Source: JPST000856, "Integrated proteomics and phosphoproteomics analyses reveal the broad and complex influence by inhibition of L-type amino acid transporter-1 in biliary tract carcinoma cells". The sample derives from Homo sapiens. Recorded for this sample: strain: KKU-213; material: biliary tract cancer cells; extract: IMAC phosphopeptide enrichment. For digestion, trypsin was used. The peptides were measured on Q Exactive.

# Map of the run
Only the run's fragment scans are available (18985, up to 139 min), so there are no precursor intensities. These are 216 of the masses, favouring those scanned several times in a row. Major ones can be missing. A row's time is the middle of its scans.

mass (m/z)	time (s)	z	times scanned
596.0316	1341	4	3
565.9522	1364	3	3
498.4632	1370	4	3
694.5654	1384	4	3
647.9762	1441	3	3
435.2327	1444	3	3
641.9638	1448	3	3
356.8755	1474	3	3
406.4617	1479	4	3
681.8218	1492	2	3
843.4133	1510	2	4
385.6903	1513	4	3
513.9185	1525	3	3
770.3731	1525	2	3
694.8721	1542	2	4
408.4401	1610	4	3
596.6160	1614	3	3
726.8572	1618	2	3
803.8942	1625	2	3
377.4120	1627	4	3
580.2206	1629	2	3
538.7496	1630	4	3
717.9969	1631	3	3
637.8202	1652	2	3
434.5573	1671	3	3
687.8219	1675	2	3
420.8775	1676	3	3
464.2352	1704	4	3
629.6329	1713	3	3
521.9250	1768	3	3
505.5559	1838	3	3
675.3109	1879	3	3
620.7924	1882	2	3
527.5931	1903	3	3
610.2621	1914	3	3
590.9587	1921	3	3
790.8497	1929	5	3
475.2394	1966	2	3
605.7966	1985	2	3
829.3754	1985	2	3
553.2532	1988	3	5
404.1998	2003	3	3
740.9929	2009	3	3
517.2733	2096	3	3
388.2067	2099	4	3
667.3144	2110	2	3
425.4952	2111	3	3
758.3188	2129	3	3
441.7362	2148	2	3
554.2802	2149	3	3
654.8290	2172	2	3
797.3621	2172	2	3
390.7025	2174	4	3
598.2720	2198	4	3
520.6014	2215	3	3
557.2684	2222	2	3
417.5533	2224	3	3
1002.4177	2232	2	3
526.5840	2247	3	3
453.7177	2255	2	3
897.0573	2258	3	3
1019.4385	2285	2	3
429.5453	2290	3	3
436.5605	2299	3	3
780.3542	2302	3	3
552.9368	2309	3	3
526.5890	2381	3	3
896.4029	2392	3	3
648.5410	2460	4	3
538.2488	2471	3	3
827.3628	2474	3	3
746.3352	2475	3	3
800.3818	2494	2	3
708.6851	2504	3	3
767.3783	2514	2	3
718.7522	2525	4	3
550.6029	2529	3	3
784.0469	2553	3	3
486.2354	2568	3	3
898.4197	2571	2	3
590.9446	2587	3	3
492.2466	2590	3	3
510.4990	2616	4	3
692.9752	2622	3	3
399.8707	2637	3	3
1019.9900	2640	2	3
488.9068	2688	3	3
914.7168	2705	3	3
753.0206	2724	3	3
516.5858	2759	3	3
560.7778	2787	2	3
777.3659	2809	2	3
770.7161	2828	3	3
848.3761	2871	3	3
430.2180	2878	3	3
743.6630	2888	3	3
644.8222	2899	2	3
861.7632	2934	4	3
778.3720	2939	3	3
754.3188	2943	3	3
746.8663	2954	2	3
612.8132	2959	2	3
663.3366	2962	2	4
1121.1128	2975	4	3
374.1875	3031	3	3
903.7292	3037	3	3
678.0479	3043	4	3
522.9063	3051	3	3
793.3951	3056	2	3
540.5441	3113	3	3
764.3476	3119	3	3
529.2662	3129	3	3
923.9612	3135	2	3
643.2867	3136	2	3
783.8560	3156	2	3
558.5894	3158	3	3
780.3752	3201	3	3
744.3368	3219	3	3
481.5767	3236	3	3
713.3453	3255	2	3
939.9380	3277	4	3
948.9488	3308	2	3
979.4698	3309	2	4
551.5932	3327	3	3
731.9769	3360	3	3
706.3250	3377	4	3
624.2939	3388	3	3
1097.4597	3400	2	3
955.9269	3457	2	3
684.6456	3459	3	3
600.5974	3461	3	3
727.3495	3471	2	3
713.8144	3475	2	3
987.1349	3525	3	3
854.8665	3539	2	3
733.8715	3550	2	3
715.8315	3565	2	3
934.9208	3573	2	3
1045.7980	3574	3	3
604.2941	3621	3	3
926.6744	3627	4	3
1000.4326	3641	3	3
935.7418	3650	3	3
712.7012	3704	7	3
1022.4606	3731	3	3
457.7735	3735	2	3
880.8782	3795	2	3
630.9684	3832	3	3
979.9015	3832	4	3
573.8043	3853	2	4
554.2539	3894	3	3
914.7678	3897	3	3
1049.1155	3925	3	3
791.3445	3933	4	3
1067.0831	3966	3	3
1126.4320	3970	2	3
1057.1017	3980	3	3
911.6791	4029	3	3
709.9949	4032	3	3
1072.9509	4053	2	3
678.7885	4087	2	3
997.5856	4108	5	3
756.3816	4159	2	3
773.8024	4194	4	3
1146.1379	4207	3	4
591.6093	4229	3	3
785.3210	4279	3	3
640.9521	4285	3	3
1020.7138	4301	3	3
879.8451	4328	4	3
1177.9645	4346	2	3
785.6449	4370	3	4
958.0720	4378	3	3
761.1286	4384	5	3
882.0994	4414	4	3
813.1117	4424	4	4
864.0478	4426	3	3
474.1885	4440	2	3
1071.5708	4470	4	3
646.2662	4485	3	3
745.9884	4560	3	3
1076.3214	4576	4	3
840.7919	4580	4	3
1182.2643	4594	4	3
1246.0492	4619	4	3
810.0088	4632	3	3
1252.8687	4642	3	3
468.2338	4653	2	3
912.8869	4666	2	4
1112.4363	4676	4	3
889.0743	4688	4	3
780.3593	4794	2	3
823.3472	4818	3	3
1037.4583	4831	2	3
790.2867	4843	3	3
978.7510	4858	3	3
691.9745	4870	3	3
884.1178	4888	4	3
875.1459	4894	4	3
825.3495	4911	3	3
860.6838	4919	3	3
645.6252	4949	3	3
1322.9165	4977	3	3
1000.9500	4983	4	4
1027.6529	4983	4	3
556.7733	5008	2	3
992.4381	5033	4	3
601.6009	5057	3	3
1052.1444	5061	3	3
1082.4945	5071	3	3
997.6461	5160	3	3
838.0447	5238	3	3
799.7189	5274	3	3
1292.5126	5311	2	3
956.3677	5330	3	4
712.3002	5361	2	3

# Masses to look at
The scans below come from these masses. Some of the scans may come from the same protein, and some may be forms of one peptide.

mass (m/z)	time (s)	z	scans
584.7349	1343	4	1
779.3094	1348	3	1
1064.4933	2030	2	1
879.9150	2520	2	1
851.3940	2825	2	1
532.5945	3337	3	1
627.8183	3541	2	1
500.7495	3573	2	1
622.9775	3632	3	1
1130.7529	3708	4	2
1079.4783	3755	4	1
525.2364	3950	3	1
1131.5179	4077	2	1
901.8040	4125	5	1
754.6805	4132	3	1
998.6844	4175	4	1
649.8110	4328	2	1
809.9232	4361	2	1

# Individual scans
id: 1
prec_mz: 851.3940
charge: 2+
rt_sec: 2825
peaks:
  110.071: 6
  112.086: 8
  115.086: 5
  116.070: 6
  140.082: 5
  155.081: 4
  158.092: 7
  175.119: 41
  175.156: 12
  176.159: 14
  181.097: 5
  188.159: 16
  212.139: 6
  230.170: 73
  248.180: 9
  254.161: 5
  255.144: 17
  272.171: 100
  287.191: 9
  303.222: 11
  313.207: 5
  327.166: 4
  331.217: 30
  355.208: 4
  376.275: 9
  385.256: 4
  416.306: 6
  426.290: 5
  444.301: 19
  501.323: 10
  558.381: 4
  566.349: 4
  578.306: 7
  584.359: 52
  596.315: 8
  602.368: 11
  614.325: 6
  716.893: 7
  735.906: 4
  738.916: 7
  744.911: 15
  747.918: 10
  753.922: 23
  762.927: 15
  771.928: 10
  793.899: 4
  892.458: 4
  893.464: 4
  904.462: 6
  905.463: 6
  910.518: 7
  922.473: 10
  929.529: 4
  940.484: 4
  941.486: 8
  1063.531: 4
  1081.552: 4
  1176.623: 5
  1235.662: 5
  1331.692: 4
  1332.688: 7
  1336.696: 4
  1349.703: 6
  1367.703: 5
Shortlist:
* [+229.1629]-TLGT[+79.9663]PTQPGST[+79.9663]PR, 90%
* [+229.1629]-TLGTPT[+79.9663]QPGST[+79.9663]PR, 5%
Too few site-determining ions to place the modification firmly.
Interpreted peaks, assuming the first: imm. R-NH3 at 112.086, int. PG at 155.081, y1-NH3 at 158.092, y1 at 175.119, tag ion at 230.170, y2-H2O at 254.161, y2-NH3 at 255.144, y2 at 272.171, a1 at 303.222, int. PTQ at 327.166, b1 at 331.217, y3-H3PO4 at 355.208, a2 at 416.306, b2-H2O at 426.290, b2 at 444.301, b3 at 501.323, b4-H3PO4 at 584.359, y6-H3PO4 at 596.315, b7-H3PO4 at 910.518, y9-H3PO4 at 922.473

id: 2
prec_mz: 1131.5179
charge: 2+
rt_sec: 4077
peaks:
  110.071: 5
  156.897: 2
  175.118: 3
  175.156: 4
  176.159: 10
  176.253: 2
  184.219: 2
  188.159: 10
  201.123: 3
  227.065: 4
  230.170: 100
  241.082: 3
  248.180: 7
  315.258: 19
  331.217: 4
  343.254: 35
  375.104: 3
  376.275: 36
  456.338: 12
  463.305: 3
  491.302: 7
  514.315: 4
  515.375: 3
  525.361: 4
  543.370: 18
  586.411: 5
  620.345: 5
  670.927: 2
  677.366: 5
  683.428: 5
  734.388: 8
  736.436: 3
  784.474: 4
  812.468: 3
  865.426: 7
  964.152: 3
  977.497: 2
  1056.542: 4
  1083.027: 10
Shortlist:
* [+229.1629]-LLSAS[+79.9663]EEDENMGGEDK[+229.1629], 95%
Interpreted peaks: int. LS at 201.123, tag ion at 230.170, a1 at 315.258, b1 at 343.254, y1 at 376.275, b2 at 456.338, y2 at 491.302, a3 at 515.375, b3-H2O at 525.361, b3 at 543.370, y3 at 620.345, y4 at 677.366, b5-H3PO4 at 683.428, y5 at 734.388, b6-H3PO4 at 812.468, y6 at 865.426, b8-H3PO4 at 1056.542

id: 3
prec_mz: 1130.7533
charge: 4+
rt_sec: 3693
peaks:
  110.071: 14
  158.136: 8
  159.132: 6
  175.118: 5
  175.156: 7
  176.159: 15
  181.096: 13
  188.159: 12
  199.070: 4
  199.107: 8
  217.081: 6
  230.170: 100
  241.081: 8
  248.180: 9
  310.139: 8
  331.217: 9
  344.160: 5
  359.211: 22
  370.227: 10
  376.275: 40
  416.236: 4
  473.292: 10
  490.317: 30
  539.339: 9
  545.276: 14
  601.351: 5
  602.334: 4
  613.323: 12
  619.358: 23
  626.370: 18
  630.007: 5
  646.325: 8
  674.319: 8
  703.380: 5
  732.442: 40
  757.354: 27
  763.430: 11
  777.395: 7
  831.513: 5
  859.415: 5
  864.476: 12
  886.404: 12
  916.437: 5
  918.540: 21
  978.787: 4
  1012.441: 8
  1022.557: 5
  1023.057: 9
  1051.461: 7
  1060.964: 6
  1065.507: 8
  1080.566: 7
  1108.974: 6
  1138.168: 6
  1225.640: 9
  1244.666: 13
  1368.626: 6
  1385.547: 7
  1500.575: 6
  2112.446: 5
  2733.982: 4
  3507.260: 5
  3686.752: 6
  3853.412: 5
Shortlist:
* [+229.1629]-EGEET[+79.9663]EGS[+79.9663]EEDDK[+229.1629]ENDK[+229.1629]TEEM[+15.9949]PNDSVLENK[+229.1629] picked at isotope +1, 45%
* [+229.1629]-EGEET[+79.9663]EGSEEDDK[+229.1629]ENDK[+229.1629]T[+79.9663]EEM[+15.9949]PNDSVLENK[+229.1629] picked at isotope +1, 25%
* [+229.1629]-EGEETEGS[+79.9663]EEDDK[+229.1629]ENDK[+229.1629]T[+79.9663]EEM[+15.9949]PNDSVLENK[+229.1629] picked at isotope +1, 15%
Too few site-determining ions to place the modification firmly.
Interpreted peaks, assuming the first: tag ion at 230.170, a1 at 331.217, b1 at 359.211, y1 at 376.275, b2 at 416.236, y2-NH3 at 473.292, y2 at 490.317, b3 at 545.276, y3-H2O at 601.351, y3-NH3 at 602.334, y3 at 619.358, a4 at 646.325, b4 at 674.319, int. DK[+229.1629]TE at 703.380, y4 at 732.442, b5-H3PO4 at 757.354, y5 at 831.513, b6-H3PO4 at 886.404, y6 at 918.540, y9 at 1244.666

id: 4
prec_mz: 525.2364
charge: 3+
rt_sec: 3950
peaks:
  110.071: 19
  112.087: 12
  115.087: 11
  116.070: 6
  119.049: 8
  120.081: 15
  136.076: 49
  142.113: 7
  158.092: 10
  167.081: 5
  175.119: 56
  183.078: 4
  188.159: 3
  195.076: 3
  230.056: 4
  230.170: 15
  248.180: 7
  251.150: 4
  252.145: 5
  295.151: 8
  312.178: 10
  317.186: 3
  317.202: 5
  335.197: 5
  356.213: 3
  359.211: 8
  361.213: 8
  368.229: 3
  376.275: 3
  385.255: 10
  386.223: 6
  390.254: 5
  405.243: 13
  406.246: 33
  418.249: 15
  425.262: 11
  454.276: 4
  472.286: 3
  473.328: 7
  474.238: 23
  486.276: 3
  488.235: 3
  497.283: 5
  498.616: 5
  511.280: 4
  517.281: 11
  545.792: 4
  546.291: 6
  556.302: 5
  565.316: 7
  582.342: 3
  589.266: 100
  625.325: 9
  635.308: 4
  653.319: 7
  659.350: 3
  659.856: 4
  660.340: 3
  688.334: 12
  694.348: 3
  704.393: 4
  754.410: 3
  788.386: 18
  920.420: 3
Shortlist:
* [+229.1629]-EDDVYS[+79.9663]MLHR, 99%
Interpreted peaks: imm. H at 110.071, imm. R-NH3 at 112.087, imm. Y at 136.076, y1-NH3 at 158.092, y1 at 175.119, tag ion at 230.170, int. LH at 251.150, y2-NH3 at 295.151, y2 at 312.178, b1 at 359.211, y3 at 425.262, b2 at 474.238, y4 at 556.302, b3 at 589.266, y5-H3PO4 at 625.325, a4 at 660.340, b4 at 688.334, y6-H3PO4 at 788.386, b6-H3PO4 at 920.420

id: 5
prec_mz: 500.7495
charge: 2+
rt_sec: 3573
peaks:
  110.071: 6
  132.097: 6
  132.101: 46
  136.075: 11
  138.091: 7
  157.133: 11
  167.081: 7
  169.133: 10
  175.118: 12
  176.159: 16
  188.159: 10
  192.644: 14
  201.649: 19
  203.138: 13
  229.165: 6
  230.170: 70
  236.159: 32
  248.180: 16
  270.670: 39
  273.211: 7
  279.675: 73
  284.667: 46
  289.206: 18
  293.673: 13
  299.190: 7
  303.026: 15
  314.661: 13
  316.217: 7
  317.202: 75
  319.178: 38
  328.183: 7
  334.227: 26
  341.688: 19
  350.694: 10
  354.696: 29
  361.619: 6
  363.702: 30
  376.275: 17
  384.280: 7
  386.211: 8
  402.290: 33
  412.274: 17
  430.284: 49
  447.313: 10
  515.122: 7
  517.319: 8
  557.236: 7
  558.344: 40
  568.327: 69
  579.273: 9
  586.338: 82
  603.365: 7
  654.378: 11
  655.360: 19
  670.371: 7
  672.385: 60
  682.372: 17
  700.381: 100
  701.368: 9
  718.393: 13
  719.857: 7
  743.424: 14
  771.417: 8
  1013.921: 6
Shortlist:
* [+229.1629]-SISS[+79.9663]NAL, 99%
Interpreted peaks: y1 at 132.101, y2 at 203.138, tag ion at 230.170, a1 at 289.206, b1 at 317.202, a2 at 402.290, b2-H2O at 412.274, b2 at 430.284, b3 at 517.319, b4-H3PO4 at 586.338, b5-H3PO4 at 700.381, b6-H3PO4 at 771.417

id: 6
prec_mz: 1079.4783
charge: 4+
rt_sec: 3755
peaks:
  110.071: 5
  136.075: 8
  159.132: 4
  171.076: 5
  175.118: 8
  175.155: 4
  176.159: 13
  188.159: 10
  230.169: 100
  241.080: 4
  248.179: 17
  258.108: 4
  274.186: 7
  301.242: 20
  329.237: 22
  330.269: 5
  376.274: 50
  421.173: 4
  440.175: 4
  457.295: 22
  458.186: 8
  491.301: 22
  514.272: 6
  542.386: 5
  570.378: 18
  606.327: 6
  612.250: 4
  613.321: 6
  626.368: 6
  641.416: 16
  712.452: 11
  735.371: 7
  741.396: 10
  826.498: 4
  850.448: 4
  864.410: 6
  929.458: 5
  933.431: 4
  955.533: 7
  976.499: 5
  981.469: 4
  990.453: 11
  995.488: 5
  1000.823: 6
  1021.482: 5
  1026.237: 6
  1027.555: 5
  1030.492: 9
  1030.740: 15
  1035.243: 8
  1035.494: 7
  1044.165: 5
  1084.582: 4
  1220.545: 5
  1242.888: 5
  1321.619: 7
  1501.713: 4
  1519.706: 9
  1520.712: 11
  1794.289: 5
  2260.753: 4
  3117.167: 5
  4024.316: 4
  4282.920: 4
Shortlist:
* [+229.1629]-VQIAANEET[+79.9663]QEREEQMK[+229.1629]EGEETEGS[+79.9663]EEDDK[+229.1629], 85%
* [+229.1629]-VQIAANEETQEREEQMK[+229.1629]EGEET[+79.9663]EGS[+79.9663]EEDDK[+229.1629], 10%
Too few site-determining ions to place the modification firmly.
Interpreted peaks, assuming the first: tag ion at 230.169, a1 at 301.242, b1 at 329.237, y1 at 376.274, b2 at 457.295, y2 at 491.301, a3 at 542.386, b3 at 570.378, y3 at 606.327, b4 at 641.416, b5 at 712.452, y4 at 735.371, b6 at 826.498, y5 at 864.410, y6-H3PO4 at 933.431, b7 at 955.533, y7-H3PO4 at 990.453, b8 at 1084.582, y9-H3PO4 at 1220.545

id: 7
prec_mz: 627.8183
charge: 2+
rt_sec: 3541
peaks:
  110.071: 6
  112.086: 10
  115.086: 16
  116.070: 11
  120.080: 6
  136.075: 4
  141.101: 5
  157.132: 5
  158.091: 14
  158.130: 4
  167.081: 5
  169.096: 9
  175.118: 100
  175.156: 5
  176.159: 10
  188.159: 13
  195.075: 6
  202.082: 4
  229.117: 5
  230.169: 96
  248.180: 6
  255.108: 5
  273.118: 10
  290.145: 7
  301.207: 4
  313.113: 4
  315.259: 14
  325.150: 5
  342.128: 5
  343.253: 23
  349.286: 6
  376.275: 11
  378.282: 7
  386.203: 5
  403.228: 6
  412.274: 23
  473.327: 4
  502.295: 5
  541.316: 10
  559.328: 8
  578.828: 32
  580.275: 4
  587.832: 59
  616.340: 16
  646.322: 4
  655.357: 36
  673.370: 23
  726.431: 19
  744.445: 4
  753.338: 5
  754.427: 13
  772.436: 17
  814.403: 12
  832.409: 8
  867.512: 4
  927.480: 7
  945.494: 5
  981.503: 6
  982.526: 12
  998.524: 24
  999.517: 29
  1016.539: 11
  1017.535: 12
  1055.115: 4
Shortlist:
* [+229.1629]-LS[+79.9663]ENVIDR, 99%
Interpreted peaks: imm. R-NH3 at 112.086, y1-NH3 at 158.091, y1 at 175.118, int. ID at 229.117, tag ion at 230.169, y2-NH3 at 273.118, y2 at 290.145, a1 at 315.259, b1 at 343.253, y3-NH3 at 386.203, y3 at 403.228, b2-H3PO4 at 412.274, y4 at 502.295, b3-H3PO4 at 541.316, parent-H3PO4²⁺ at 578.828, y5 at 616.340, b4-H3PO4 at 655.357, b4 at 753.338, b5-H3PO4 at 754.427, y7-H3PO4 at 814.403, b6-H3PO4 at 867.512

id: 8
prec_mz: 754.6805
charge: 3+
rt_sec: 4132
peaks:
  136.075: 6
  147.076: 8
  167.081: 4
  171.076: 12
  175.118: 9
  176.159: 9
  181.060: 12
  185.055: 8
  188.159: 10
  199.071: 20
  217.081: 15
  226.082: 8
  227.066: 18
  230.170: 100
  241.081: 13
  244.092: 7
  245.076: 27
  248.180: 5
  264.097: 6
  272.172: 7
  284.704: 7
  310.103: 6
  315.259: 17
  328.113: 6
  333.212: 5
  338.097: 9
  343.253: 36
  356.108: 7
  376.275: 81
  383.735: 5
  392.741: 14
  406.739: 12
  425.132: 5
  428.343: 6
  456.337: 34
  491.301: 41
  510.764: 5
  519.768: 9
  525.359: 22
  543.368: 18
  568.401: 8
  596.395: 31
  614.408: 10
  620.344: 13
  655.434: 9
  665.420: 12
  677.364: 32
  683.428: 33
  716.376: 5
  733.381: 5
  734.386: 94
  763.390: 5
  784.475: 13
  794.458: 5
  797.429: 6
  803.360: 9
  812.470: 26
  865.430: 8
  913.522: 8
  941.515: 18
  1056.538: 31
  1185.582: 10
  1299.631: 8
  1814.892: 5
Same neutral mass as scan 2, in a different charge state. The peaks in common include that scan's b2, b3, y1, y2, y3, y4, y5 and y6.
Shortlist:
* [+229.1629]-LLSAS[+79.9663]EEDENMGGEDK[+229.1629], 95%
Interpreted peaks: int. ED-CO at 217.081, int. EN-H2O at 226.082, int. ED-H2O at 227.066, tag ion at 230.170, int. EN at 244.092, int. ED at 245.076, a1 at 315.259, b1 at 343.253, y1 at 376.275, a2 at 428.343, b2 at 456.337, y2 at 491.301, b3-H2O at 525.359, b3 at 543.368, b4-H2O at 596.395, b4 at 614.408, y3 at 620.344, y4 at 677.364, b5-H3PO4 at 683.428, y5-H2O at 716.376, y5 at 734.386, b5-H2O at 763.390, b6-H3PO4 at 812.470, y6 at 865.430, b7-H3PO4 at 941.515, b8-H3PO4 at 1056.538, b9-H3PO4 at 1185.582, b10-H3PO4 at 1299.631

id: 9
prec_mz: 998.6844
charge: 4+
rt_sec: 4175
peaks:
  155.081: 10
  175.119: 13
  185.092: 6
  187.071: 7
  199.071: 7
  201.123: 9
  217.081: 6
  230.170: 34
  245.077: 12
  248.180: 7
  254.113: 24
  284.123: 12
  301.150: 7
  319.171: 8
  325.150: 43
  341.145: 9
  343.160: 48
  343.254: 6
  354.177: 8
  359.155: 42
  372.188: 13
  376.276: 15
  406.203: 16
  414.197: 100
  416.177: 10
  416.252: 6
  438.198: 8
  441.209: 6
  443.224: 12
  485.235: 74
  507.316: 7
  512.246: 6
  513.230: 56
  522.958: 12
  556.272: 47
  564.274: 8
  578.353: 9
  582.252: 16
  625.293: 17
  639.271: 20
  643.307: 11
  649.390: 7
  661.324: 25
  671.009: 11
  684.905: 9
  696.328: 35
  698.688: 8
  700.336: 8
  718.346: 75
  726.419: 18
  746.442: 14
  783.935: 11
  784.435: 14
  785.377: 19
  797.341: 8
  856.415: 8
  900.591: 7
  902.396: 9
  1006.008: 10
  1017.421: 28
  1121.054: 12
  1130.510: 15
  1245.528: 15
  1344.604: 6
Shortlist:
* [+229.1629]-IK[+229.1629]AEERNS[+79.9663]TDAEEDT[+79.9663]EIVDLDS[+79.9663]DGPGTSSGR, 45%
* [+229.1629]-IK[+229.1629]AEERNS[+79.9663]T[+79.9663]DAEEDTEIVDLDS[+79.9663]DGPGTSSGR, 35%
* [+229.1629]-IK[+229.1629]AEERNST[+79.9663]DAEEDT[+79.9663]EIVDLDS[+79.9663]DGPGTSSGR, 10%
Too few site-determining ions to place the modification firmly.
Interpreted peaks, assuming the first: y1 at 175.119, tag ion at 230.170, y3 at 319.171, int. PGTS at 343.160, b1 at 343.254, y4 at 406.203, y6 at 564.274, y7 at 661.324, b8-H3PO4²⁺ at 684.905, y8-H2O at 700.336, y8 at 718.346, b4 at 900.591, y10-H3PO4 at 902.396, y11-H3PO4 at 1017.421, y12-H3PO4 at 1130.510, y13-H3PO4 at 1245.528, y14-H3PO4 at 1344.604

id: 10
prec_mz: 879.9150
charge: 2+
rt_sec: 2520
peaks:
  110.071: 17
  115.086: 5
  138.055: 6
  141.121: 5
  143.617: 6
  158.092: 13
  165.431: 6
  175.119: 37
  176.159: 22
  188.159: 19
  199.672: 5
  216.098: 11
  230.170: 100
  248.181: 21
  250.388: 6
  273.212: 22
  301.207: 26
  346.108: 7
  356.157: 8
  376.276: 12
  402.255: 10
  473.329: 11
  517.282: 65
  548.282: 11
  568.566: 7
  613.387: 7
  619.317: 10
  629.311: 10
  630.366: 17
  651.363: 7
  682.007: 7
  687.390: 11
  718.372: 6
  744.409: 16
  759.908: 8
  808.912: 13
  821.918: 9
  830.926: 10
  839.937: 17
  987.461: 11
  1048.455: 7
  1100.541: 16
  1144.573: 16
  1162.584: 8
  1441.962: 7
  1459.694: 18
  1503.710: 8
Shortlist:
* [+229.1629]-ATDLGGTS[+79.9663]QAGTSQR, 65%
* [+229.1629]-ATDLGGT[+79.9663]SQAGTSQR, 35%
Too few site-determining ions to place the modification firmly.
Interpreted peaks, assuming the first: y1-NH3 at 158.092, y1 at 175.119, int. GGT at 216.098, tag ion at 230.170, a1 at 273.212, b1 at 301.207, b2 at 402.255, b3 at 517.282, y5 at 548.282, y6 at 619.317, b4 at 630.366, b5 at 687.390, b6 at 744.409, parent-H3PO4²⁺ at 830.926, y12-H3PO4 at 1144.573

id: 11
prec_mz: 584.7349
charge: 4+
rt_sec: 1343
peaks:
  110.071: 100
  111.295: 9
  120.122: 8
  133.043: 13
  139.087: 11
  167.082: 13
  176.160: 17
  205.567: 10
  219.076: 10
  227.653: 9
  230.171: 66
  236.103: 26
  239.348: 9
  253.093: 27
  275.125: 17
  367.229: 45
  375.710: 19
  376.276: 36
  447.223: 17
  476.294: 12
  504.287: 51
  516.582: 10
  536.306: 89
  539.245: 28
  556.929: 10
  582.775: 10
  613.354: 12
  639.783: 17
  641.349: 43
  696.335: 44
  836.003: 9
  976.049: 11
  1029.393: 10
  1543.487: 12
Shortlist:
* [+229.1629]-HHHHDS[+79.9663]DSNS[+79.9663]PC[+57.0215]C[+57.0215]K[+229.1629], 90%
Interpreted peaks: imm. H at 110.071, imm. C(cam) at 133.043, tag ion at 230.171, int. HD at 253.093, int. HH at 275.125, b1 at 367.229, y1 at 376.276, b5²⁺ at 447.223, a2 at 476.294, b2 at 504.287, y2 at 536.306, b7-H3PO4²⁺ at 539.245, a3 at 613.354, b9-H3PO4²⁺ at 639.783, b3 at 641.349, y3 at 696.335

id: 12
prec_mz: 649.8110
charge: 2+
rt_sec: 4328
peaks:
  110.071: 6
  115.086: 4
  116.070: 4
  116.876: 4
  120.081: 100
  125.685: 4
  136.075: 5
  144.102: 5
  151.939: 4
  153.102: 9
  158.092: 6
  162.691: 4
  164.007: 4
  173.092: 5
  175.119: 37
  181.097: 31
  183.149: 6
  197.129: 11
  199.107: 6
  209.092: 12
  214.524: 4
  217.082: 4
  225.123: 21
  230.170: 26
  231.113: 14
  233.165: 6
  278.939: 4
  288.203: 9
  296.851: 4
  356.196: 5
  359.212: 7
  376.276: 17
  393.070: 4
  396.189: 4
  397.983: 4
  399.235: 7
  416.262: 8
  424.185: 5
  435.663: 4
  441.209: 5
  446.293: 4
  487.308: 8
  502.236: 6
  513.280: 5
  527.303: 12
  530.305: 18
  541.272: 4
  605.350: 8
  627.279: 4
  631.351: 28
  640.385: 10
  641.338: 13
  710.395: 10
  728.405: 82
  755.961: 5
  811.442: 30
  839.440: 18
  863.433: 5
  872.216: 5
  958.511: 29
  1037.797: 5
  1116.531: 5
Shortlist:
* [+42.0106]-SIFT[+79.9663]PTNQIR, 99%
Interpreted peaks: imm. F at 120.081, y1-NH3 at 158.092, y1 at 175.119, int. PT-H2O at 181.097, int. PT at 199.107, b2-H2O at 225.123, y2 at 288.203, y6-NH3²⁺ at 356.196, y3-NH3 at 399.235, y3 at 416.262, int. PTNQ at 441.209, y4-NH3 at 513.280, y4 at 530.305, y5 at 631.351, y6-H2O at 710.395, y6 at 728.405, y7-H3PO4 at 811.442, y8-H3PO4 at 958.511

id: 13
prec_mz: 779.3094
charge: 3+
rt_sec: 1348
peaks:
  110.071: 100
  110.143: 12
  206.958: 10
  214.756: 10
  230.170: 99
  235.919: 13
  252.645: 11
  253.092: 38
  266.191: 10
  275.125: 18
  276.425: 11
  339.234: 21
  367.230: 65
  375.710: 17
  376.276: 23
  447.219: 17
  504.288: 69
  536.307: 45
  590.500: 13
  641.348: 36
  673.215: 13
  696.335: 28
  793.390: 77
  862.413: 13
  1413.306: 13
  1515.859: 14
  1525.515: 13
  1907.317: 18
Shortlist:
* [+229.1629]-HHHHDS[+79.9663]DSNS[+79.9663]PC[+57.0215]C[+57.0215]K[+229.1629], 50%
* [+229.1629]-HHHHDSDS[+79.9663]NS[+79.9663]PC[+57.0215]C[+57.0215]K[+229.1629], 40%
* [+229.1629]-HHHHDS[+79.9663]DS[+79.9663]NSPC[+57.0215]C[+57.0215]K[+229.1629], 5%
Too few site-determining ions to place the modification firmly.
Interpreted peaks, assuming the first: imm. H at 110.071, tag ion at 230.170, b2²⁺ at 252.645, int. HD at 253.092, int. HH at 275.125, a1 at 339.234, b1 at 367.230, y1 at 376.276, b5²⁺ at 447.219, b2 at 504.288, y2 at 536.307, b3 at 641.348, y3 at 696.335, y4 at 793.390, y5-H3PO4 at 862.413, b10-H2O at 1525.515

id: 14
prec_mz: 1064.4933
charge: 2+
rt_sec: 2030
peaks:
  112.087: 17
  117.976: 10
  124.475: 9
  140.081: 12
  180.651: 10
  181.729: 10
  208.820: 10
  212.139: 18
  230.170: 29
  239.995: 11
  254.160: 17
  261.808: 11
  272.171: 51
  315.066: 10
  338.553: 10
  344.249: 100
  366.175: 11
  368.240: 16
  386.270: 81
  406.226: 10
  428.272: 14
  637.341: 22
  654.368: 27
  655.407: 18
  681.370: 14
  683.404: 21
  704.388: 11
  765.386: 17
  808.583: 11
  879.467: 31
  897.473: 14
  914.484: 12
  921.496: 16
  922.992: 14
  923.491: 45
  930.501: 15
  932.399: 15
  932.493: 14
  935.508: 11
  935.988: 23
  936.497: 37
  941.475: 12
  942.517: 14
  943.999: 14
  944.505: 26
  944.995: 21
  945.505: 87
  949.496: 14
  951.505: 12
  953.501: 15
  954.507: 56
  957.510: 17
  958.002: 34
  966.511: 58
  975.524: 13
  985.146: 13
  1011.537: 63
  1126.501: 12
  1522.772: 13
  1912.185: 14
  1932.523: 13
Shortlist:
* [+229.1629]-RPAEATSS[+79.9663]PTS[+79.9663]PERPR, 75%
* [+229.1629]-RPAEATSS[+79.9663]PT[+79.9663]SPERPR, 10%
Too few site-determining ions to place the modification firmly.
Interpreted peaks, assuming the first: imm. R-NH3 at 112.087, tag ion at 230.170, y2-H2O at 254.160, y2 at 272.171, b1 at 386.270, y3 at 428.272, y5-NH3 at 637.341, y5 at 654.368, a4 at 655.407, b4 at 683.404, y8-H3PO4 at 921.496, b7 at 942.517, b8-H3PO4 at 1011.537

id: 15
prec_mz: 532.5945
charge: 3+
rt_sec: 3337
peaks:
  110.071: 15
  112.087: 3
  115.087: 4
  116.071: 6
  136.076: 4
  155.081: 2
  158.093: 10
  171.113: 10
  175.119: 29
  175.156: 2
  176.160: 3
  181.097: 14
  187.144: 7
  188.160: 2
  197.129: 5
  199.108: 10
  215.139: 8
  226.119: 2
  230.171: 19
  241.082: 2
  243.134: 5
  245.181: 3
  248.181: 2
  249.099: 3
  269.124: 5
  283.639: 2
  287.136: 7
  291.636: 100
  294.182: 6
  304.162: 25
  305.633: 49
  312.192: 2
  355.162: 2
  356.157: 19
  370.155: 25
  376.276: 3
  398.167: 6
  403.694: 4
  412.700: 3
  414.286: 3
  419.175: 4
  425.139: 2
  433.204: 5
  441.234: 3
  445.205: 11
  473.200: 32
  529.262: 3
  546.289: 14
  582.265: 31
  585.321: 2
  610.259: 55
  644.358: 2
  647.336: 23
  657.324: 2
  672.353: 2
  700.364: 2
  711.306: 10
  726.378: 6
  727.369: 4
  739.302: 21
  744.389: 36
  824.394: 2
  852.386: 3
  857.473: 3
Shortlist:
* [+229.1629]-Y[+79.9663]HELPTLEER, 99%
Interpreted peaks: imm. H at 110.071, imm. R-NH3 at 112.087, imm. Y at 136.076, y1-NH3 at 158.093, int. PT-CO at 171.113, y1 at 175.119, int. PT-H2O at 181.097, int. TL-CO at 187.144, int. TL-H2O at 197.129, int. PT at 199.108, int. TL at 215.139, tag ion at 230.171, int. EL at 243.134, y2-NH3 at 287.136, int. LPT-H2O at 294.182, y2 at 304.162, b2²⁺ at 305.633, int. LPT at 312.192, b3²⁺ at 370.155, y3 at 433.204, int. ELPT at 441.234, a1 at 445.205, b1 at 473.200, y4-NH3 at 529.262, y4 at 546.289, a2 at 582.265, b2 at 610.259, y5 at 647.336, a3 at 711.306, y6-H2O at 726.378, y6-NH3 at 727.369, b3 at 739.302, y6 at 744.389, a4 at 824.394, b4 at 852.386, y7 at 857.473

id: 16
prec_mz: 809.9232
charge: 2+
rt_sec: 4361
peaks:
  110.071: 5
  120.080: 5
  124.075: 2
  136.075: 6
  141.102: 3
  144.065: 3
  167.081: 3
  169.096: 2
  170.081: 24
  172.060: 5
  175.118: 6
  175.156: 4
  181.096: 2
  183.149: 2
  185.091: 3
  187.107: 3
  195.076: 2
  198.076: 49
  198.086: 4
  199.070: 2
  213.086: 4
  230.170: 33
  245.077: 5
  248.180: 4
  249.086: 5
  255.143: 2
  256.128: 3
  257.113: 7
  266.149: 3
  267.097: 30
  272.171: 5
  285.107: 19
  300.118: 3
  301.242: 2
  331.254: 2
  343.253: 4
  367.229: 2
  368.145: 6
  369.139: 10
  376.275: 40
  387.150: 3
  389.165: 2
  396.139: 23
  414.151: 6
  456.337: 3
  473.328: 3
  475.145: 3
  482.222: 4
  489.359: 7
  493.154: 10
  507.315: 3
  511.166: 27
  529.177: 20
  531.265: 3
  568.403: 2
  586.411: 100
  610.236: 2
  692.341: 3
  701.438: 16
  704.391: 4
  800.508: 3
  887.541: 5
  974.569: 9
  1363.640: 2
Shortlist:
* [+42.0106]-EVM[+15.9949]NLMEQPIK[+229.1629], 15%
* [+42.0106]-EVMNLM[+15.9949]EQPIK[+229.1629], 15%
Too few site-determining ions to place the modification firmly.
Interpreted peaks, assuming the first: a1 at 144.065, b1 at 172.060, tag ion at 230.170, y1 at 376.275, y2 at 489.359, y3-H2O at 568.403, y3 at 586.411

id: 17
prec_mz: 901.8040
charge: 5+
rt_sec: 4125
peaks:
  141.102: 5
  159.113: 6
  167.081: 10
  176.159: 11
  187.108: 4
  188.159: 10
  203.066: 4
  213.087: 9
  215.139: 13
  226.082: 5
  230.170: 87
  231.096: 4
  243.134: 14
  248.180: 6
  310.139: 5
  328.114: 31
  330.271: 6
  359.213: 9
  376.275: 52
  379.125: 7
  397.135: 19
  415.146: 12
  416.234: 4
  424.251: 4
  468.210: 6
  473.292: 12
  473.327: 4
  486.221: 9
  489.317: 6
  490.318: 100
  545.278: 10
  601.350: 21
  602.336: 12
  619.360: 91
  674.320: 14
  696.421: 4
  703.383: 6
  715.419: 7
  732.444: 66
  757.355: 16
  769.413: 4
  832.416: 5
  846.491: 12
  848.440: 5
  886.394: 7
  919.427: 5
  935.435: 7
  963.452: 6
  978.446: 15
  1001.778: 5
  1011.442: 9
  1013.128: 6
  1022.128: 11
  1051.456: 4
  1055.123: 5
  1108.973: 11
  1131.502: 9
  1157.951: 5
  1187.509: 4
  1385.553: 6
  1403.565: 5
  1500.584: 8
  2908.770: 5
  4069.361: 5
Shortlist:
* [+229.1629]-EGEET[+79.9663]EGSEEDDK[+229.1629]ENDK[+229.1629]TEEMPNDS[+79.9663]VLENK[+229.1629] picked at isotope +2, 25%
* [+229.1629]-EGEET[+79.9663]EGSEEDDK[+229.1629]ENDK[+229.1629]T[+79.9663]EEMPNDSVLENK[+229.1629] picked at isotope +2, 20%
* [+229.1629]-EGEETEGS[+79.9663]EEDDK[+229.1629]ENDK[+229.1629]TEEMPNDS[+79.9663]VLENK[+229.1629] picked at isotope +2, 15%
* [+229.1629]-EGEETEGS[+79.9663]EEDDK[+229.1629]ENDK[+229.1629]T[+79.9663]EEMPNDSVLENK[+229.1629] picked at isotope +2, 10%
Too few site-determining ions to place the modification firmly.
Interpreted peaks, assuming the first: int. TE-H2O at 213.087, int. LE-CO at 215.139, tag ion at 230.170, int. TE at 231.096, int. LE at 243.134, b1 at 359.213, y1 at 376.275, b2 at 416.234, y2-NH3 at 473.292, y2 at 490.318, b3 at 545.278, y3-H2O at 601.350, y3-NH3 at 602.336, y3 at 619.360, b4 at 674.320, int. DK[+229.1629]TE at 703.383, y4-NH3 at 715.419, y4 at 732.444, b5-H3PO4 at 757.355, b6-H3PO4 at 886.394, b16-NH3²⁺ at 1157.951, b11-H3PO4 at 1403.565

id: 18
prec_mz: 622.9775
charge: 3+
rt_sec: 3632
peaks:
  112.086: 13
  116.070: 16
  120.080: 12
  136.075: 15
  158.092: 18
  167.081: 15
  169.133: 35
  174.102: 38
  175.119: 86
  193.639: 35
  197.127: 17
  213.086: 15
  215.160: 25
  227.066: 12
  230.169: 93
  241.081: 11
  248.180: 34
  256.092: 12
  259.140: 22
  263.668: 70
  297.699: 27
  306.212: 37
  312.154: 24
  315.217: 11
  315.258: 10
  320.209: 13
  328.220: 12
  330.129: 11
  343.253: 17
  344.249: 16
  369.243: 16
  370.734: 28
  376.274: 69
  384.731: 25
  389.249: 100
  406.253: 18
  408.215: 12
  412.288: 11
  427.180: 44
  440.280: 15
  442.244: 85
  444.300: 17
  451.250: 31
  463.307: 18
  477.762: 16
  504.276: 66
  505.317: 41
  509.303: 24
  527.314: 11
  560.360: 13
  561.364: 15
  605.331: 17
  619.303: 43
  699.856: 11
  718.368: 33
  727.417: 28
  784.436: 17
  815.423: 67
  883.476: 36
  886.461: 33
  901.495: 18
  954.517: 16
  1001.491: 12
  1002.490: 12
Shortlist:
* [+229.1629]-RAS[+79.9663]LEDAPVDDLTR, 99%
Interpreted peaks: imm. R-NH3 at 112.086, y1-NH3 at 158.092, int. PV-CO at 169.133, y1 at 175.119, b1²⁺ at 193.639, int. PV at 197.127, tag ion at 230.169, y2-NH3 at 259.140, b3-H3PO4²⁺ at 263.668, int. PVD at 312.154, b4-H3PO4²⁺ at 320.209, int. VDD at 330.129, b5-H3PO4²⁺ at 384.731, y3 at 389.249, y7²⁺ at 408.215, int. PVDD at 427.180, b2-NH3 at 440.280, b6-H3PO4²⁺ at 442.244, b7-H3PO4²⁺ at 477.762, y4 at 504.276, y5 at 619.303, y6 at 718.368, y7 at 815.423, b6-H3PO4 at 883.476, y8 at 886.461, b7-H3PO4 at 954.517, y9 at 1001.491, y9 M+1 at 1002.490

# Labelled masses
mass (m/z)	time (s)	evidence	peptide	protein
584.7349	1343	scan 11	[+229.1629]-HHHHDS[+79.9663]DSNS[+79.9663]PC[+57.0215]C[+57.0215]K[+229.1629]	MMTAG2
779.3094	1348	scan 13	[+229.1629]-HHHHDS[+79.9663]DSNS[+79.9663]PC[+57.0215]C[+57.0215]K[+229.1629] (site uncertain)	MMTAG2
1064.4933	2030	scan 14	[+229.1629]-RPAEATSS[+79.9663]PTS[+79.9663]PERPR (site uncertain)	MMTAG2
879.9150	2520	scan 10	[+229.1629]-ATDLGGTS[+79.9663]QAGTSQR (site uncertain)	ZC3HAV1
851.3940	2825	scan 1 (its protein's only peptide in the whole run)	[+229.1629]-TLGT[+79.9663]PTQPGST[+79.9663]PR (site uncertain)	NUP35 (rests on one peptide)
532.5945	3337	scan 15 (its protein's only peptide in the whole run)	[+229.1629]-Y[+79.9663]HELPTLEER	NECTIN2 (rests on one peptide)
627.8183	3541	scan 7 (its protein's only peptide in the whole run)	[+229.1629]-LS[+79.9663]ENVIDR	CHCHD3 (rests on one peptide)
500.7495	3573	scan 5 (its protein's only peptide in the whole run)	[+229.1629]-SISS[+79.9663]NAL	MTMR14 (rests on one peptide)
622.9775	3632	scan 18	[+229.1629]-RAS[+79.9663]LEDAPVDDLTR	ZC3HAV1
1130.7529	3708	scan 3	[+229.1629]-EGEET[+79.9663]EGS[+79.9663]EEDDK[+229.1629]ENDK[+229.1629]TEEM[+15.9949]PNDSVLENK[+229.1629] picked at isotope +1 (site uncertain)	NASP
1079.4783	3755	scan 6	[+229.1629]-VQIAANEET[+79.9663]QEREEQMK[+229.1629]EGEETEGS[+79.9663]EEDDK[+229.1629] (site uncertain)	NASP
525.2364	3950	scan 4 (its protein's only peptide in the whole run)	[+229.1629]-EDDVYS[+79.9663]MLHR	CTDSPL (rests on one peptide)
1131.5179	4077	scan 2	[+229.1629]-LLSAS[+79.9663]EEDENMGGEDK[+229.1629]	BRWD3
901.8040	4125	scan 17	[+229.1629]-EGEET[+79.9663]EGSEEDDK[+229.1629]ENDK[+229.1629]TEEMPNDS[+79.9663]VLENK[+229.1629] picked at isotope +2 (only a guess)	NASP, if the peptide is right
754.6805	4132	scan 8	[+229.1629]-LLSAS[+79.9663]EEDENMGGEDK[+229.1629]	BRWD3
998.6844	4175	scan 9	[+229.1629]-IK[+229.1629]AEERNS[+79.9663]TDAEEDT[+79.9663]EIVDLDS[+79.9663]DGPGTSSGR (site uncertain)	BRWD3
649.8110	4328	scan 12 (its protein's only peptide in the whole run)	[+42.0106]-SIFT[+79.9663]PTNQIR	SBDS (rests on one peptide)
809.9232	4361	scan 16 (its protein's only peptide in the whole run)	[+42.0106]-EVM[+15.9949]NLMEQPIK[+229.1629] (only a guess)	JUP, if the peptide is right (rests on one peptide)

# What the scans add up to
- Scans 2, 8 and 9: 2 peptides of Bromodomain and WD repeat-containing protein 3 (BRWD3, Q6RI45). These scans cover residues 1257-1287 and 1575-1590 of its 1802 residues.
- Scans 3 and 6: 2 peptides of Nuclear autoantigenic sperm protein (NASP, P49321). These scans cover residues 456-502 of its 788 residues. Scan 17 may belong here too.
- Scans 10 and 18: 2 peptides of Zinc finger CCCH-type antiviral protein 1 (ZC3HAV1, Q7Z2W4). These scans cover residues 282-295 and 315-329 of its 902 residues.
- Scans 11, 13 and 14: 2 peptides of Multiple myeloma tumor-associated protein 2 (MMTAG2, Q9BU76). These scans cover residues 210-239 of its 263 residues.